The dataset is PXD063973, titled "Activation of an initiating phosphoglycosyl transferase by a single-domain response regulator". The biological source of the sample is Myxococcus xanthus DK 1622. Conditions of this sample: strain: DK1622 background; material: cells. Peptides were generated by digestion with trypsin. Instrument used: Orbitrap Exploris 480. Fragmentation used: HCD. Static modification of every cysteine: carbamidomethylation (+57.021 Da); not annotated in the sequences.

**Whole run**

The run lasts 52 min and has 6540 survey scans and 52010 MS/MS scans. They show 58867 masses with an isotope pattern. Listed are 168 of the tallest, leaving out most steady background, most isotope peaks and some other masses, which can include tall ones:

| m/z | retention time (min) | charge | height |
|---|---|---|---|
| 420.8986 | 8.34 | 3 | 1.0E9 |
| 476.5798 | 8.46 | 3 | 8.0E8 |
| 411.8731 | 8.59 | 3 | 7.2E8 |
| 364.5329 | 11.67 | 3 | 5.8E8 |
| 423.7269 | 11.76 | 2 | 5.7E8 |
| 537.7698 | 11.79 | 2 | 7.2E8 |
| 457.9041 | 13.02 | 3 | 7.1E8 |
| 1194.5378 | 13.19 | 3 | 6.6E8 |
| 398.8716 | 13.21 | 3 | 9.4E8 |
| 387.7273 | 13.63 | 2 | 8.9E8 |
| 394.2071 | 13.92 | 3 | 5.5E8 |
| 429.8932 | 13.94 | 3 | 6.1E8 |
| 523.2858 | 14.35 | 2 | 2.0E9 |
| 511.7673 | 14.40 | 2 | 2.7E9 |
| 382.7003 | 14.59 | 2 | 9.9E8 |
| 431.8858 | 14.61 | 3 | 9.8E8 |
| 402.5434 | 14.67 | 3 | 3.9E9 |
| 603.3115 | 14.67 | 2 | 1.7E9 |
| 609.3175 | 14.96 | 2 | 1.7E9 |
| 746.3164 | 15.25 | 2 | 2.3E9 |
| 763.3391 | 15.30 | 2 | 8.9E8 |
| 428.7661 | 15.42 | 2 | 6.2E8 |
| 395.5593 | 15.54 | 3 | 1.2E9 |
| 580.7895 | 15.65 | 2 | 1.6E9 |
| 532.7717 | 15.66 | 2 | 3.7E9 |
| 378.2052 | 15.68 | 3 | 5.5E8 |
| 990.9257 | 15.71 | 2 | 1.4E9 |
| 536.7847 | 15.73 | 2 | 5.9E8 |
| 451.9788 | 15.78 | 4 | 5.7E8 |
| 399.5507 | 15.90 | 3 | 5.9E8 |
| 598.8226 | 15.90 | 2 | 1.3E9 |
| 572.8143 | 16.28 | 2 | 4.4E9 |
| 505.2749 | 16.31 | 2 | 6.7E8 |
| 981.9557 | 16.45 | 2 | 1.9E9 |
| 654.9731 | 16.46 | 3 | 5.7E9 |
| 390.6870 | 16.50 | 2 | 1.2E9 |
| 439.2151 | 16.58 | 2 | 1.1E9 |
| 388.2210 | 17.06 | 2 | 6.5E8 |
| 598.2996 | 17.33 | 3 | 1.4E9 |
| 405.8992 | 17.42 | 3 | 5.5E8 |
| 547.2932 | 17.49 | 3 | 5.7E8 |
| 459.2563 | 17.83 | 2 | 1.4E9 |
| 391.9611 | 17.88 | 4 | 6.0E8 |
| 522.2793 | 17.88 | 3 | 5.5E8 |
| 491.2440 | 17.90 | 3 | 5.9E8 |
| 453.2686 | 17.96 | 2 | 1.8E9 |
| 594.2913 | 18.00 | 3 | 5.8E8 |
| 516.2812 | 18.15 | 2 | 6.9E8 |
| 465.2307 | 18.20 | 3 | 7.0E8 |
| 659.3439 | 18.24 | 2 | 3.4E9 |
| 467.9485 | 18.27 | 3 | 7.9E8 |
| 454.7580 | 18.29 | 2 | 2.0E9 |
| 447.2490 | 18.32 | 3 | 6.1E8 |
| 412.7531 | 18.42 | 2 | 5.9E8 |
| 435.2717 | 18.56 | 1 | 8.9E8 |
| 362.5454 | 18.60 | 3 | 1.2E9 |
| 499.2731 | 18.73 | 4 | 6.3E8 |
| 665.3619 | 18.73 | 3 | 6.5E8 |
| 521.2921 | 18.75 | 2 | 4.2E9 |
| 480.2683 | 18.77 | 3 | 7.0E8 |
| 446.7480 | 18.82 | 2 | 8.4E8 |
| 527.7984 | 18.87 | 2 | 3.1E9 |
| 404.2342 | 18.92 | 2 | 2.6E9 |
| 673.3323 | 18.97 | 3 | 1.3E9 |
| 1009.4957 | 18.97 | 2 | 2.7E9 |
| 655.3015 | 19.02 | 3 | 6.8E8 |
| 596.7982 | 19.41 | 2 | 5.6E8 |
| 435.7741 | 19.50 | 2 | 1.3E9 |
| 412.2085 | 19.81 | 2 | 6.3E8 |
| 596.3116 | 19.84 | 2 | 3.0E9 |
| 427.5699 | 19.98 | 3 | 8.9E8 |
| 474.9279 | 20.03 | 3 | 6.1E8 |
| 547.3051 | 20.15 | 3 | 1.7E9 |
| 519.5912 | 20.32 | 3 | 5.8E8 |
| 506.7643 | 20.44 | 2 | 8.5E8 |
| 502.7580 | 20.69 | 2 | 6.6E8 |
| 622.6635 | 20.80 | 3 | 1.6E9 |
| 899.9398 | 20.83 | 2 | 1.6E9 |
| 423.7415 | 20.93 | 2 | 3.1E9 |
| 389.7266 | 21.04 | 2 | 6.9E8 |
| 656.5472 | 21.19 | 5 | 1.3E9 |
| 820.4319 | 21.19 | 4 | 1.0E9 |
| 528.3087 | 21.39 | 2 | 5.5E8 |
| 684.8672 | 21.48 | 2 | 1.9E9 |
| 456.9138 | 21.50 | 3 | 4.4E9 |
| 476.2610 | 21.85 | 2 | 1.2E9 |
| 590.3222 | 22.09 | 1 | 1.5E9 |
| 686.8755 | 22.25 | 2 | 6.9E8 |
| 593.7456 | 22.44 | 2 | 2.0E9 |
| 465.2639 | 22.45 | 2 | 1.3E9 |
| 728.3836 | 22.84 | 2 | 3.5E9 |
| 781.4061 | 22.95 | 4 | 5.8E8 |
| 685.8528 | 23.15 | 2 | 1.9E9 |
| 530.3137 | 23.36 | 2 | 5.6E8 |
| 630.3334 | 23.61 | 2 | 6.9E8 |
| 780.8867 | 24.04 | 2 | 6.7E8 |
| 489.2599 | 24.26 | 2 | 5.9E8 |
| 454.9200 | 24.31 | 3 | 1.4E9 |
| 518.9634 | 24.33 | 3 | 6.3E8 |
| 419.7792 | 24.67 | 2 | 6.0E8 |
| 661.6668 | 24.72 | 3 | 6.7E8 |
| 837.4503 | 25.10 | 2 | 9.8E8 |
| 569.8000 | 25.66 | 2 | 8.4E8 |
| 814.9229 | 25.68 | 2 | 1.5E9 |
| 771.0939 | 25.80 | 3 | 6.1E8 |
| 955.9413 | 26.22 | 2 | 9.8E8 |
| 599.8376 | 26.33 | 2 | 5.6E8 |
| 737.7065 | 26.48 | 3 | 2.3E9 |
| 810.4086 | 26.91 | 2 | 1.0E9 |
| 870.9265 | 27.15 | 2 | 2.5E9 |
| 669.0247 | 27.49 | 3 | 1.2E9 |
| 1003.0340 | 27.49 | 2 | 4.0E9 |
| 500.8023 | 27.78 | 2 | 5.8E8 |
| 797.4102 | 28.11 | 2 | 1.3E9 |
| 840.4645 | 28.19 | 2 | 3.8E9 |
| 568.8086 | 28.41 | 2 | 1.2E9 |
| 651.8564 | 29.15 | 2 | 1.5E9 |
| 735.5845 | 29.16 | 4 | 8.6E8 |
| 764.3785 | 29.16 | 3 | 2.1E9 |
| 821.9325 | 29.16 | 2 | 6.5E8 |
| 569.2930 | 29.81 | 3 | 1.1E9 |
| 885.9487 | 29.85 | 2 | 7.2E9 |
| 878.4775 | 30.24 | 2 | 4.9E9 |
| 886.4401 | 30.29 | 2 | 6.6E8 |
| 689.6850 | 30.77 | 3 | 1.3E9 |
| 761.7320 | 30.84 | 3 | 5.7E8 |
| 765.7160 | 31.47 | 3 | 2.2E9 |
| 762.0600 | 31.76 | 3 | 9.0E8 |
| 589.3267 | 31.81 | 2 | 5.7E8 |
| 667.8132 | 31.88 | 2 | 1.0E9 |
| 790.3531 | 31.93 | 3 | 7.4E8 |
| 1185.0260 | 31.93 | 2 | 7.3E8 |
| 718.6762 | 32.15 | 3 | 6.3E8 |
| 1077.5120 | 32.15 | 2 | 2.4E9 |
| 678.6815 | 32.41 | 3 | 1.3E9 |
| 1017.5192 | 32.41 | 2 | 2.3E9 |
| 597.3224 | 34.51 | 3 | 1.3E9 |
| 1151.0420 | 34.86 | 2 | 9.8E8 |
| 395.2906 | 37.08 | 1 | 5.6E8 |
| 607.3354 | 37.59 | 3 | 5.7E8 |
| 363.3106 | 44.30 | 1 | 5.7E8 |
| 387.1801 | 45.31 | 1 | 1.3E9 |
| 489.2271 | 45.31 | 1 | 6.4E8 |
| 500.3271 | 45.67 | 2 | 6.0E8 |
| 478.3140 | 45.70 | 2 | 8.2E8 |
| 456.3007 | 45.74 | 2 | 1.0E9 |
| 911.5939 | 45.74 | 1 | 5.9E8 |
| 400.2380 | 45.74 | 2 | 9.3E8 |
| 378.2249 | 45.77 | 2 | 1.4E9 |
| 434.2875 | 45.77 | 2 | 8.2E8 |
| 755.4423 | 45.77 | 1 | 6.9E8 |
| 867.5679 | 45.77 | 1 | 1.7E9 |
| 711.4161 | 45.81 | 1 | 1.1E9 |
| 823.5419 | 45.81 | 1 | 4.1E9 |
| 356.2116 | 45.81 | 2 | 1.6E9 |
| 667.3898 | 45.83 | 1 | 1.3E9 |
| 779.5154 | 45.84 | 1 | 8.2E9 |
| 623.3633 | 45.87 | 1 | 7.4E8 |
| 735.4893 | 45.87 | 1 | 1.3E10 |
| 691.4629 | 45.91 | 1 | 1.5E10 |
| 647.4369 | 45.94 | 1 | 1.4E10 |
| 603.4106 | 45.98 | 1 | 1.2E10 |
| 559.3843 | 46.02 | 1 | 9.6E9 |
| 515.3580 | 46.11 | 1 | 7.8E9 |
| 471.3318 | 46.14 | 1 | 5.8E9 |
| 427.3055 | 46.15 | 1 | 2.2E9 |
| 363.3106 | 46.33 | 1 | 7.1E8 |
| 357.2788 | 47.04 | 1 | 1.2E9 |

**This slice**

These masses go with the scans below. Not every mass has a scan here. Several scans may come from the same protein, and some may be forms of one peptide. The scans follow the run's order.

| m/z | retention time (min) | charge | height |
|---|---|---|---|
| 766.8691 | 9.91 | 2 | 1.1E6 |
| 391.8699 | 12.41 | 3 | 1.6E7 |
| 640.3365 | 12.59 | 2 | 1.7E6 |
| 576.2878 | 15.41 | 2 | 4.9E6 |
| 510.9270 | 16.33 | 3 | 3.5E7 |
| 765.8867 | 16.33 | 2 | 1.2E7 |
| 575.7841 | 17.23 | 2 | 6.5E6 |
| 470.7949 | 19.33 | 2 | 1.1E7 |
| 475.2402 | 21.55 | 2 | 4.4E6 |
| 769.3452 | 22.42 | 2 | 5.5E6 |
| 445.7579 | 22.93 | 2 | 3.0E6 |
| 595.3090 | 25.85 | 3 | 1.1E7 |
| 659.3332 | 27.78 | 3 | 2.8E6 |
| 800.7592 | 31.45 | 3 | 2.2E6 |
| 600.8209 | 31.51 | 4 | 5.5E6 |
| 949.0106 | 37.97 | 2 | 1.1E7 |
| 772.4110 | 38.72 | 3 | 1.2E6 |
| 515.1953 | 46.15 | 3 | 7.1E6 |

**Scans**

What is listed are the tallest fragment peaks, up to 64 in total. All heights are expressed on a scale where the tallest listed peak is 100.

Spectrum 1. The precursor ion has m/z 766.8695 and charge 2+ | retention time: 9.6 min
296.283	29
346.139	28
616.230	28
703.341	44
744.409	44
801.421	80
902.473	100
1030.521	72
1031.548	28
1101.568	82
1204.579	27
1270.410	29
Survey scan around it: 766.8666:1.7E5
Putative IDs:
#1 SSEGAAQTGPQGTVSR, 0.90
Source protein: YtxH domain-containing protein (MXAN_2720, Q1D8T6)
Fragment matches: 744.409: y7 | 801.421: y8 | 902.473: y9 | 1030.521: y10 | 1101.568: y11

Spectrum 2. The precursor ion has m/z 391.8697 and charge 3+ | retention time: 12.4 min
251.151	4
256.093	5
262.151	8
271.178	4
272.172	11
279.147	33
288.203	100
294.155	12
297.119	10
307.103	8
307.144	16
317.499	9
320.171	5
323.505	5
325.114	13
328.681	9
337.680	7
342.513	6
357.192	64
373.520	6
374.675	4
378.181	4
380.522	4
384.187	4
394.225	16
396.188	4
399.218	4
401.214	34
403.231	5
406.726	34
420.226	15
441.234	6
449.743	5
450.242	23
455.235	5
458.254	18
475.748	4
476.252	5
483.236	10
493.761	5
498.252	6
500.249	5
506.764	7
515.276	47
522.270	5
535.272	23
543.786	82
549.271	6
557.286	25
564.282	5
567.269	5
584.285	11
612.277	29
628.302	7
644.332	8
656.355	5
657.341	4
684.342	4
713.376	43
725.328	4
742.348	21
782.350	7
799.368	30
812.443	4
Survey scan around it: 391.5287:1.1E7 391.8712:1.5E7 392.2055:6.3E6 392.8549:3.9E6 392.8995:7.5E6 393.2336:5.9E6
Putative IDs:
#1 SGNQLRDDLR, 0.99
Source protein: YtxH domain-containing protein (MXAN_2720, Q1D8T6)
Fragment matches: 271.178: y2-NH3 | 288.203: y2 | 328.681: b6^2+ | 337.680: y5^2+ | 394.225: y6^2+ | 403.231: y3 | 449.743: y7-NH3^2+ | 458.254: y7^2+ | 500.249: b5 | 506.764: y8-NH3^2+ | 515.276: y8^2+ | 535.272: y9-NH3^2+ | 543.786: y9^2+ | 656.355: b6 | 657.341: y5-NH3
Probable co-eluting peptide: EGSSVGVHICK (3+, m/z 391.53): 307.144: y2 | 420.226: y3 | 557.286: y4 | 713.376: y6 | 812.443: y7

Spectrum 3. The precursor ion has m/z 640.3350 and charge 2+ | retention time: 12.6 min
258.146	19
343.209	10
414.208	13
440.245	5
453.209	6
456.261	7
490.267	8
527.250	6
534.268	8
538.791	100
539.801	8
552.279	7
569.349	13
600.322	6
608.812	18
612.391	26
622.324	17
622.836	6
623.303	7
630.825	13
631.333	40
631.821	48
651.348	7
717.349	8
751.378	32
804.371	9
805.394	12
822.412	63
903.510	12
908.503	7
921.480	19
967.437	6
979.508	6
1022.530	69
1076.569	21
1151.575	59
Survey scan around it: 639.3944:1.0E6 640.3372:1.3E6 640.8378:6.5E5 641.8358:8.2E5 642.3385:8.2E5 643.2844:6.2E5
Putative IDs:
#1 KETVAAQVYDR, 0.99
Source protein: TIGR04552 family protein (MXAN_4858, Q1D2V7)
Fragment matches: 258.146: b2 | 453.209: y3 | 534.268: y4-H2O | 552.279: y4 | 631.333: precursor-H2O^2+ | 631.821: precursor-NH3^2+ | 751.378: y6 | 805.394: y7-NH3 | 822.412: y7 | 921.480: y8 | 1022.530: y9 | 1151.575: y10

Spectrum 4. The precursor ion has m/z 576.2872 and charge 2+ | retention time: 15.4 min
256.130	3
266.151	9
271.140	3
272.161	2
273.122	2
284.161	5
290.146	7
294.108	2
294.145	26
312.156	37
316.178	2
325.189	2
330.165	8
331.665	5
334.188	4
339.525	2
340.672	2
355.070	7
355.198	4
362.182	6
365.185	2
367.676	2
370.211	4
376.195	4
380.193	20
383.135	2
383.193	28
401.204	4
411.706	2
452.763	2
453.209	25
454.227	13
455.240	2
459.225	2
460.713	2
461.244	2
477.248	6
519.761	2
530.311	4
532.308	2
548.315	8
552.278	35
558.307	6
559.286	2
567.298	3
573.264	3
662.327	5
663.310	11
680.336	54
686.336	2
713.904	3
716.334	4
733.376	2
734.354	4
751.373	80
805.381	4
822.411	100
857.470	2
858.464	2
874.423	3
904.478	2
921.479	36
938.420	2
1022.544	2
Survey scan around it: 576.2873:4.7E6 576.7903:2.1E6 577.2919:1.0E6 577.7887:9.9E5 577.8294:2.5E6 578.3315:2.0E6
Compared with scan 3, this peptide measures about 128.10 Da lighter. Shared peaks include that scan's y3, y4, y6, y7 and y8.
Putative IDs:
#1 ETVAAQVYDR, 0.99
Source protein: TIGR04552 family protein (MXAN_4858, Q1D2V7)
Fragment matches: 271.140: int. AAQ | 272.161: int. TVA | 273.122: y2-NH3 | 290.146: y2 | 312.156: b3-H2O | 330.165: b3 | 331.665: y5-H2O^2+ | 340.672: y5^2+ | 367.676: y6-NH3^2+ | 370.211: int. VAAQ | 383.193: b4-H2O | 401.204: b4 | 411.706: y7^2+ | 453.209: y3 | 454.227: b5-H2O | 461.244: y8^2+ | 552.278: y4 | 662.327: y5-H2O | 663.310: y5-NH3 | 680.336: y5 | 734.354: y6-NH3 | 751.373: y6 | 805.381: y7-NH3 | 822.411: y7 | 921.479: y8

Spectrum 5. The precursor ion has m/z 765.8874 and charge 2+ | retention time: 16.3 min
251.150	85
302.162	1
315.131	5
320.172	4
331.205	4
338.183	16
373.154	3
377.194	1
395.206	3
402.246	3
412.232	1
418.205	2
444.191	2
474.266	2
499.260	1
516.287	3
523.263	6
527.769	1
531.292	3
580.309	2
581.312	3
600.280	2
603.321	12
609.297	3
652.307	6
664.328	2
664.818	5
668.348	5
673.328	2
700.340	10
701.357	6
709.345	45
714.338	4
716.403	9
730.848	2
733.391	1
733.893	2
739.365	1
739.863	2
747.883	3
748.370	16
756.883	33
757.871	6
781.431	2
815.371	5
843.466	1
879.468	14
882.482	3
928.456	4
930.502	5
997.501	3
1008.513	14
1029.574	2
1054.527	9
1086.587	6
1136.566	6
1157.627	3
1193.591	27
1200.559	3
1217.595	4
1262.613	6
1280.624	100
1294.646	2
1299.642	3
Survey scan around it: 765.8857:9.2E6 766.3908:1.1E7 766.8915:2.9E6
Putative IDs:
#1 LHSGQEYLSNAVGR, 0.99
Source protein: YtxH domain-containing protein (MXAN_2720, Q1D8T6)
Fragment matches: 251.150: b2 | 315.131: int. GQE | 320.172: b3-H2O | 331.205: y3 | 338.183: b3 | 377.194: b4-H2O | 395.206: b4 | 402.246: y4 | 499.260: y5-NH3 | 516.287: y5 | 523.263: b5 | 603.321: y6 | 652.307: b6 | 700.340: y13-H2O^2+ | 709.345: y13^2+ | 716.403: y7 | 756.883: precursor-H2O^2+ | 815.371: b7 | 879.468: y8 | 928.456: b8 | 1008.513: y9 | 1136.566: y10 | 1193.591: y11 | 1200.559: b11 | 1262.613: y12-H2O | 1280.624: y12 | 1299.642: b12

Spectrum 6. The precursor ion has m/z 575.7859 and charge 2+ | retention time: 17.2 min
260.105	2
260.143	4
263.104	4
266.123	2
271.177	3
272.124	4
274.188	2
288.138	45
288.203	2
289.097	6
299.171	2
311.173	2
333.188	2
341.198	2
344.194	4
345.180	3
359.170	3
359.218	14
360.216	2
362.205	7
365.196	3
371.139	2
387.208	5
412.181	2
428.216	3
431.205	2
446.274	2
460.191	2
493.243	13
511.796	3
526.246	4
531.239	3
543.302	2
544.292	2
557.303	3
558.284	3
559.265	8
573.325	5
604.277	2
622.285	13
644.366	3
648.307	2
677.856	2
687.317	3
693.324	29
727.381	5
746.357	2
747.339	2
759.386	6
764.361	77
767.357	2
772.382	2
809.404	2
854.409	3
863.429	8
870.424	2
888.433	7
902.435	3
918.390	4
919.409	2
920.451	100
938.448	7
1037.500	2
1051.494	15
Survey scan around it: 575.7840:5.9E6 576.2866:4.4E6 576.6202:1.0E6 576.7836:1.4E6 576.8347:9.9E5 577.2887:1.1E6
Putative IDs:
#1 VMGVAAEMQSK, 0.99
Source protein: TIGR04552 family protein (MXAN_4858, Q1D2V7)
Fragment matches: 260.105: int. MQ | 260.143: a3 | 272.124: int. AAE | 288.138: b3 | 299.171: int. GVAA | 344.194: y3-H2O | 345.180: y3-NH3 | 362.205: y3 | 387.208: b4 | 493.243: y4 | 526.246: y10^2+ | 604.277: y5-H2O | 622.285: y5 | 693.324: y6 | 746.357: y7-H2O | 747.339: y7-NH3 | 764.361: y7 | 863.429: y8 | 902.435: y9-H2O | 920.451: y9 | 1051.494: y10

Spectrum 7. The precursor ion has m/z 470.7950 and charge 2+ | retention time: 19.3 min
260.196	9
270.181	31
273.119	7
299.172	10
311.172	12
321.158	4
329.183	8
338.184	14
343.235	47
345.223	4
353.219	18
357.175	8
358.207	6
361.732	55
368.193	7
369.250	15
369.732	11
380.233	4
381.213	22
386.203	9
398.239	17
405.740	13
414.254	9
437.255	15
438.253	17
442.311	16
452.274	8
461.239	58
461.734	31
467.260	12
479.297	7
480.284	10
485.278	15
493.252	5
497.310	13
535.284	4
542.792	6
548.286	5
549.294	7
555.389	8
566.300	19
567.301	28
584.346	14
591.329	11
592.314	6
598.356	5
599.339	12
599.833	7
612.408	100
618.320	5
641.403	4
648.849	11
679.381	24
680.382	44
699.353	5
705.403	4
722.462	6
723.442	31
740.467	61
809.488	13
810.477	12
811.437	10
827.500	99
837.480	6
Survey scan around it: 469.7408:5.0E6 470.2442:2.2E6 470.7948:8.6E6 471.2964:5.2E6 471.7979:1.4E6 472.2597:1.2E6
Putative IDs:
#1 LSQGLVVPK, 0.99
Source protein: TIGR04552 family protein (MXAN_4858, Q1D2V7)
Fragment matches: 270.181: int. GLV | 273.119: int. SQG | 299.172: int. QGL | 311.172: b3-H2O | 329.183: b3 | 343.235: y3 | 358.207: a4 | 368.193: b4-H2O | 369.250: int. GLVV | 386.203: b4 | 398.239: int. QGLV | 405.740: y8-NH3^2+ | 414.254: y8^2+ | 555.389: y5 | 598.356: b6 | 612.408: y6 | 723.442: y7-NH3 | 740.467: y7 | 809.488: y8-H2O | 810.477: y8-NH3 | 827.500: y8

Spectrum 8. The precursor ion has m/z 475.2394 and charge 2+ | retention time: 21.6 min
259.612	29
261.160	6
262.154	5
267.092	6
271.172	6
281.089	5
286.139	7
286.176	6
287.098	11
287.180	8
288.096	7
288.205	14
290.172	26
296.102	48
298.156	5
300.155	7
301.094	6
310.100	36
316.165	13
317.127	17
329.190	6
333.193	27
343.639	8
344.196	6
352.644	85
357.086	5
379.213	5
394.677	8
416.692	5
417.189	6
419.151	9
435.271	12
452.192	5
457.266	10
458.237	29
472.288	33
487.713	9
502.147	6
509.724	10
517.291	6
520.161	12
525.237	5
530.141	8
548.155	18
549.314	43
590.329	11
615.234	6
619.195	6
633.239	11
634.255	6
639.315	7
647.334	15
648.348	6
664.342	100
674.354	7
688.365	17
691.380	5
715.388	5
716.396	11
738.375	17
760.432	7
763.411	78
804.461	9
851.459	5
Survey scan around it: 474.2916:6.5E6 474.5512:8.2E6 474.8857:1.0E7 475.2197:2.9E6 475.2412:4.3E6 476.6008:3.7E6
Putative IDs:
#1 GEVDNFLR, 0.99
Source protein: TIGR04552 family protein (MXAN_4858, Q1D2V7)
Fragment matches: 286.139: b3 | 288.205: y2 | 435.271: y3 | 549.314: y4 | 664.342: y5 | 763.411: y6

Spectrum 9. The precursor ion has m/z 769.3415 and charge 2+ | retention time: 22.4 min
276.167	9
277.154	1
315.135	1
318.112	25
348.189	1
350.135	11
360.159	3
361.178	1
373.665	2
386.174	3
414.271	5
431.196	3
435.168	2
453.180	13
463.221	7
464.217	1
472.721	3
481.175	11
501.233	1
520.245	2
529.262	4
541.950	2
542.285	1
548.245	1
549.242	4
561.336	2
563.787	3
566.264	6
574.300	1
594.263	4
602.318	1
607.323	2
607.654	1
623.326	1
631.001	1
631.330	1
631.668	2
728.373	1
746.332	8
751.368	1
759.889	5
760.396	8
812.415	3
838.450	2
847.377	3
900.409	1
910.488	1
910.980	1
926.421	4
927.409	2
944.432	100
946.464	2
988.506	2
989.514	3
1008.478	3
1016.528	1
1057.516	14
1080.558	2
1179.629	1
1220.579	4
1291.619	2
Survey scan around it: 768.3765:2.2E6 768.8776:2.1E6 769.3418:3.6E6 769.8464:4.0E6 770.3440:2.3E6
Putative IDs:
#1 MDAYLPTPEEDTR, 0.90
Source protein: TIGR04552 family protein (MXAN_4858, Q1D2V7)
Fragment matches: 276.167: y2 | 277.154: int. YL | 318.112: b3 | 348.189: int. AYL | 350.135: int. DAY | 453.180: a4 | 463.221: int. DAYL | 472.721: y8^2+ | 481.175: b4 | 529.262: y9^2+ | 566.264: a5 | 594.263: b5 | 746.332: y6 | 847.377: y7 | 926.421: y8-H2O | 927.409: y8-NH3 | 944.432: y8 | 1057.516: y9 | 1220.579: y10 | 1291.619: y11

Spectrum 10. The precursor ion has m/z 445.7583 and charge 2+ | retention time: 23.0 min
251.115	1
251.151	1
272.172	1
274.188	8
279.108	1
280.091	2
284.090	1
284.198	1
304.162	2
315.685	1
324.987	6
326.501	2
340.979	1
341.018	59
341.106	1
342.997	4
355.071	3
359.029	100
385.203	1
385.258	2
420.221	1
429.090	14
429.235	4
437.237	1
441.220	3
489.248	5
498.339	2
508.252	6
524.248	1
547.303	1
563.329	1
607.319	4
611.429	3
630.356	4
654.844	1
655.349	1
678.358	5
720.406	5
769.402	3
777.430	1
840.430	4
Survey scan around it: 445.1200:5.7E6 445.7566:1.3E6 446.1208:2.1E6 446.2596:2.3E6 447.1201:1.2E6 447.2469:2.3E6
Putative IDs:
#1 AVLVGFER, 0.65
Source protein: Pyridoxine 5'-phosphate synthase (pdxJ, Q1D499), if the peptide is right
Fragment matches: 284.198: b3 | 304.162: y2 | 508.252: y4 | 607.319: y5 | 720.406: y6

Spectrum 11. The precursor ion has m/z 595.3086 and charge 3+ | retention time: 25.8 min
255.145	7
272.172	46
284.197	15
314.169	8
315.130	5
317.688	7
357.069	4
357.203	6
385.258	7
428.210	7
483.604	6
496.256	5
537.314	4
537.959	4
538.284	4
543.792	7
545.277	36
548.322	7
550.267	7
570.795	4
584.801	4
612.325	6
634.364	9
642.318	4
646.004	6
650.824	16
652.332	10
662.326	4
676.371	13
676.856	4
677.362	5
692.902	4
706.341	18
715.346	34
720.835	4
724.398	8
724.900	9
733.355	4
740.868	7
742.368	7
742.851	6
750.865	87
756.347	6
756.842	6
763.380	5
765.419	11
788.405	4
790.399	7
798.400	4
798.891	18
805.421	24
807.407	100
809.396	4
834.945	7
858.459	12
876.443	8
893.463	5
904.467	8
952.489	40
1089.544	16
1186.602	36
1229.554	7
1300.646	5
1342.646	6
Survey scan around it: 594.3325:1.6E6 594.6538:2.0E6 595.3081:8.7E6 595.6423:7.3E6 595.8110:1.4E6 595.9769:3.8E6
Putative IDs:
#1 AVLAENPHFEQYIPR, 0.99
Source protein: TIGR04552 family protein (MXAN_4858, Q1D2V7)
Fragment matches: 255.145: y2-NH3 | 272.172: y2 | 284.197: b3 | 314.169: int. LAE | 315.130: int. AEN | 385.258: y3 | 545.277: y8^2+ | 548.322: y4 | 584.801: y9-H2O^2+ | 642.318: y10-NH3^2+ | 650.824: y10^2+ | 677.362: b7-H2O | 706.341: y11-H2O^2+ | 715.346: y11^2+ | 750.865: y12^2+ | 798.400: y13-H2O^2+ | 798.891: y13-NH3^2+ | 805.421: y6 | 807.407: y13^2+ | 952.489: y7 | 1089.544: y8 | 1186.602: y9 | 1300.646: y10

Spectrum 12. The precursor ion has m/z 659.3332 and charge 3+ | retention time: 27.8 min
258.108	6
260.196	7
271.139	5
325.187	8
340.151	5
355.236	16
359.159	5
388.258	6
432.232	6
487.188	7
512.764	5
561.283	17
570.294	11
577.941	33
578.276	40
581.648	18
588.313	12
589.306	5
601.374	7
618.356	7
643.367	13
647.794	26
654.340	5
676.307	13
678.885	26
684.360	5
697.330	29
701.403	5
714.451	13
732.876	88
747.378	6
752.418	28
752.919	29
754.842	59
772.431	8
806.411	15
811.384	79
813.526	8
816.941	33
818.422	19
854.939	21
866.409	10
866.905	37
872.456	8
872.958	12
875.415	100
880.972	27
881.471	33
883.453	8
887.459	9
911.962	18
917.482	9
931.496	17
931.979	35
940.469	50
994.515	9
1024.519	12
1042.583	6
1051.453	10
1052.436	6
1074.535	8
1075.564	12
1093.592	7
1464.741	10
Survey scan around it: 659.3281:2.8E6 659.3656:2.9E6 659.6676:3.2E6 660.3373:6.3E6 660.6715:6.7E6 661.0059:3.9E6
Putative IDs:
#1 LLQLDVSRPYDDEWAR, 0.99
Source protein: TIGR04552 family protein (MXAN_4858, Q1D2V7)
Fragment matches: 355.236: b3 | 432.232: y3 | 561.283: y4 | 647.794: y10^2+ | 676.307: y5 | 697.330: y11^2+ | 752.418: b7-NH3 | 754.842: y12^2+ | 811.384: y13^2+ | 866.409: y14-H2O^2+ | 866.905: y14-NH3^2+ | 875.415: y14^2+ | 1051.453: y8

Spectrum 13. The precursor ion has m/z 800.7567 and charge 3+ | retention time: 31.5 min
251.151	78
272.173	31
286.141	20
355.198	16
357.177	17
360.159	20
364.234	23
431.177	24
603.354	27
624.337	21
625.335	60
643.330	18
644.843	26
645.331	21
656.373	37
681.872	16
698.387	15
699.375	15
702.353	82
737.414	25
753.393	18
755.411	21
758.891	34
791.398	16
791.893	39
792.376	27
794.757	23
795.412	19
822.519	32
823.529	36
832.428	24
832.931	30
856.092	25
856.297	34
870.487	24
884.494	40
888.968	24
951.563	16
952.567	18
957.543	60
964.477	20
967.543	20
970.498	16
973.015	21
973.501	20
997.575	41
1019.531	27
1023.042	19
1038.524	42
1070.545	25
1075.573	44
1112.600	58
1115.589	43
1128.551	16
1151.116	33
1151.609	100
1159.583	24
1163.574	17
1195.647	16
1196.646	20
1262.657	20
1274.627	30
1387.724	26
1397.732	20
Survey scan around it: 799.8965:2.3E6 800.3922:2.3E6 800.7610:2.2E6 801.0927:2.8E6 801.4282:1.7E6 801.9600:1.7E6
Putative IDs:
#1 VADAVARPEEIHDLFLYASGVK, 0.99
Source protein: TIGR04552 family protein (MXAN_4858, Q1D2V7)
Fragment matches: 251.151: int. IH | 286.141: b3 | 357.177: b4 | 624.337: y6 | 625.335: y11^2+ | 644.843: b12^2+ | 681.872: y12^2+ | 702.353: b13^2+ | 737.414: y7 | 758.891: b14^2+ | 794.757: precursor-H2O^3+ | 832.428: b15^2+ | 832.931: b15^2+ isotope | 884.494: y8 | 888.968: b16^2+ | 970.498: b17^2+ | 973.015: y17^2+ | 997.575: y9 | 1038.524: b10 | 1112.600: y10 | 1115.589: y20^2+ | 1151.116: y21^2+ | 1151.609: b11

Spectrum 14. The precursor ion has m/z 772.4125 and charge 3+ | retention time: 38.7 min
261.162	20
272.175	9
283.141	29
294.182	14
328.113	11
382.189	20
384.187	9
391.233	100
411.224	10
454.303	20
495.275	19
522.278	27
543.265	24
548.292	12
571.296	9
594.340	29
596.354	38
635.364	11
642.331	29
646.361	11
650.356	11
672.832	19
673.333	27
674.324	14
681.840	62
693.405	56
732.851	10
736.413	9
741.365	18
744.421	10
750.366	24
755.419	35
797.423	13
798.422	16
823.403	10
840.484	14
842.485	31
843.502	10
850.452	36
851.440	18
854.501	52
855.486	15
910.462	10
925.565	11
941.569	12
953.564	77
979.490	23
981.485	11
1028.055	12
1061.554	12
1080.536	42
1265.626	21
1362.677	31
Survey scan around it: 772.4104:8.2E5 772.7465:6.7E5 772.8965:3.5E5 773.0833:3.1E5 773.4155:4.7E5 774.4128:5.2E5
Putative IDs:
#1 LFPFHLVVPGQTENTLMPFK, 0.99
Source protein: TIGR04552 family protein (MXAN_4858, Q1D2V7)
Fragment matches: 261.162: b2 | 283.141: int. PGQ | 294.182: y2 | 382.189: int. PFH | 384.187: int. PGQT | 391.233: y3 | 495.275: int. PFHL | 522.278: y4 | 594.340: int. PFHLV | 635.364: y5 | 642.331: b5 | 672.832: y12-H2O^2+ | 673.333: y12-NH3^2+ | 681.840: y12^2+ | 736.413: y6 | 755.419: b6 | 850.452: y7 | 854.501: b7 | 925.565: a8 | 953.564: b8 | 979.490: y8 | 1028.055: y18^2+ | 1080.536: y9 | 1265.626: y11 | 1362.677: y12

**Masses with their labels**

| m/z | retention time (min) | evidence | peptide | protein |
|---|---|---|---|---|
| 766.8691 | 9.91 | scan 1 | SSEGAAQTGPQGTVSR | YtxH domain-containing protein (Q1D8T6) |
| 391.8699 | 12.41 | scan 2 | SGNQLRDDLR | YtxH domain-containing protein (Q1D8T6) |
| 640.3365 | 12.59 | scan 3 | KETVAAQVYDR | TIGR04552 family protein (Q1D2V7) |
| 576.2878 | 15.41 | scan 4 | ETVAAQVYDR | TIGR04552 family protein (Q1D2V7) |
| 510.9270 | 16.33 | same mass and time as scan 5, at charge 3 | LHSGQEYLSNAVGR | YtxH domain-containing protein (Q1D8T6) |
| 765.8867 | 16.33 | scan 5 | LHSGQEYLSNAVGR | YtxH domain-containing protein (Q1D8T6) |
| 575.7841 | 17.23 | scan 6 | VMGVAAEMQSK | TIGR04552 family protein (Q1D2V7) |
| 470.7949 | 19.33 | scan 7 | LSQGLVVPK | TIGR04552 family protein (Q1D2V7) |
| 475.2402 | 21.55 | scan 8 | GEVDNFLR | TIGR04552 family protein (Q1D2V7) |
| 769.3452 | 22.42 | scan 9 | MDAYLPTPEEDTR | TIGR04552 family protein (Q1D2V7) |
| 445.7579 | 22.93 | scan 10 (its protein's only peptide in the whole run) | AVLVGFER (uncertain) | pdxJ, if the peptide is right (rests on one peptide) |
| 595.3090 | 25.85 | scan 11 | AVLAENPHFEQYIPR | TIGR04552 family protein (Q1D2V7) |
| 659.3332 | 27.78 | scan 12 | LLQLDVSRPYDDEWAR | TIGR04552 family protein (Q1D2V7) |
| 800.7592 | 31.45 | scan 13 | VADAVARPEEIHDLFLYASGVK | TIGR04552 family protein (Q1D2V7) |
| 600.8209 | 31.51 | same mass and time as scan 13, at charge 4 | VADAVARPEEIHDLFLYASGVK | TIGR04552 family protein (Q1D2V7) |
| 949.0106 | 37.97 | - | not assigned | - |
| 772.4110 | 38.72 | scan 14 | LFPFHLVVPGQTENTLMPFK | TIGR04552 family protein (Q1D2V7) |
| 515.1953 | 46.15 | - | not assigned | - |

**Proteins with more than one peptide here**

- Scans 1, 2 and 5: 3 peptides of YtxH domain-containing protein (MXAN_2720, Q1D8T6). These scans cover residues 56-65 and 68-97 of its 99 residues.
- Scans 3, 4, 6, 7, 8, 9, 11, 12, 13 and 14: 10 peptides of TIGR04552 family protein (MXAN_4858, Q1D2V7). These scans cover residues 73-96, 114-135, 181-191, 216-226, 250-284, 320-332 and 378-386 of its 389 residues.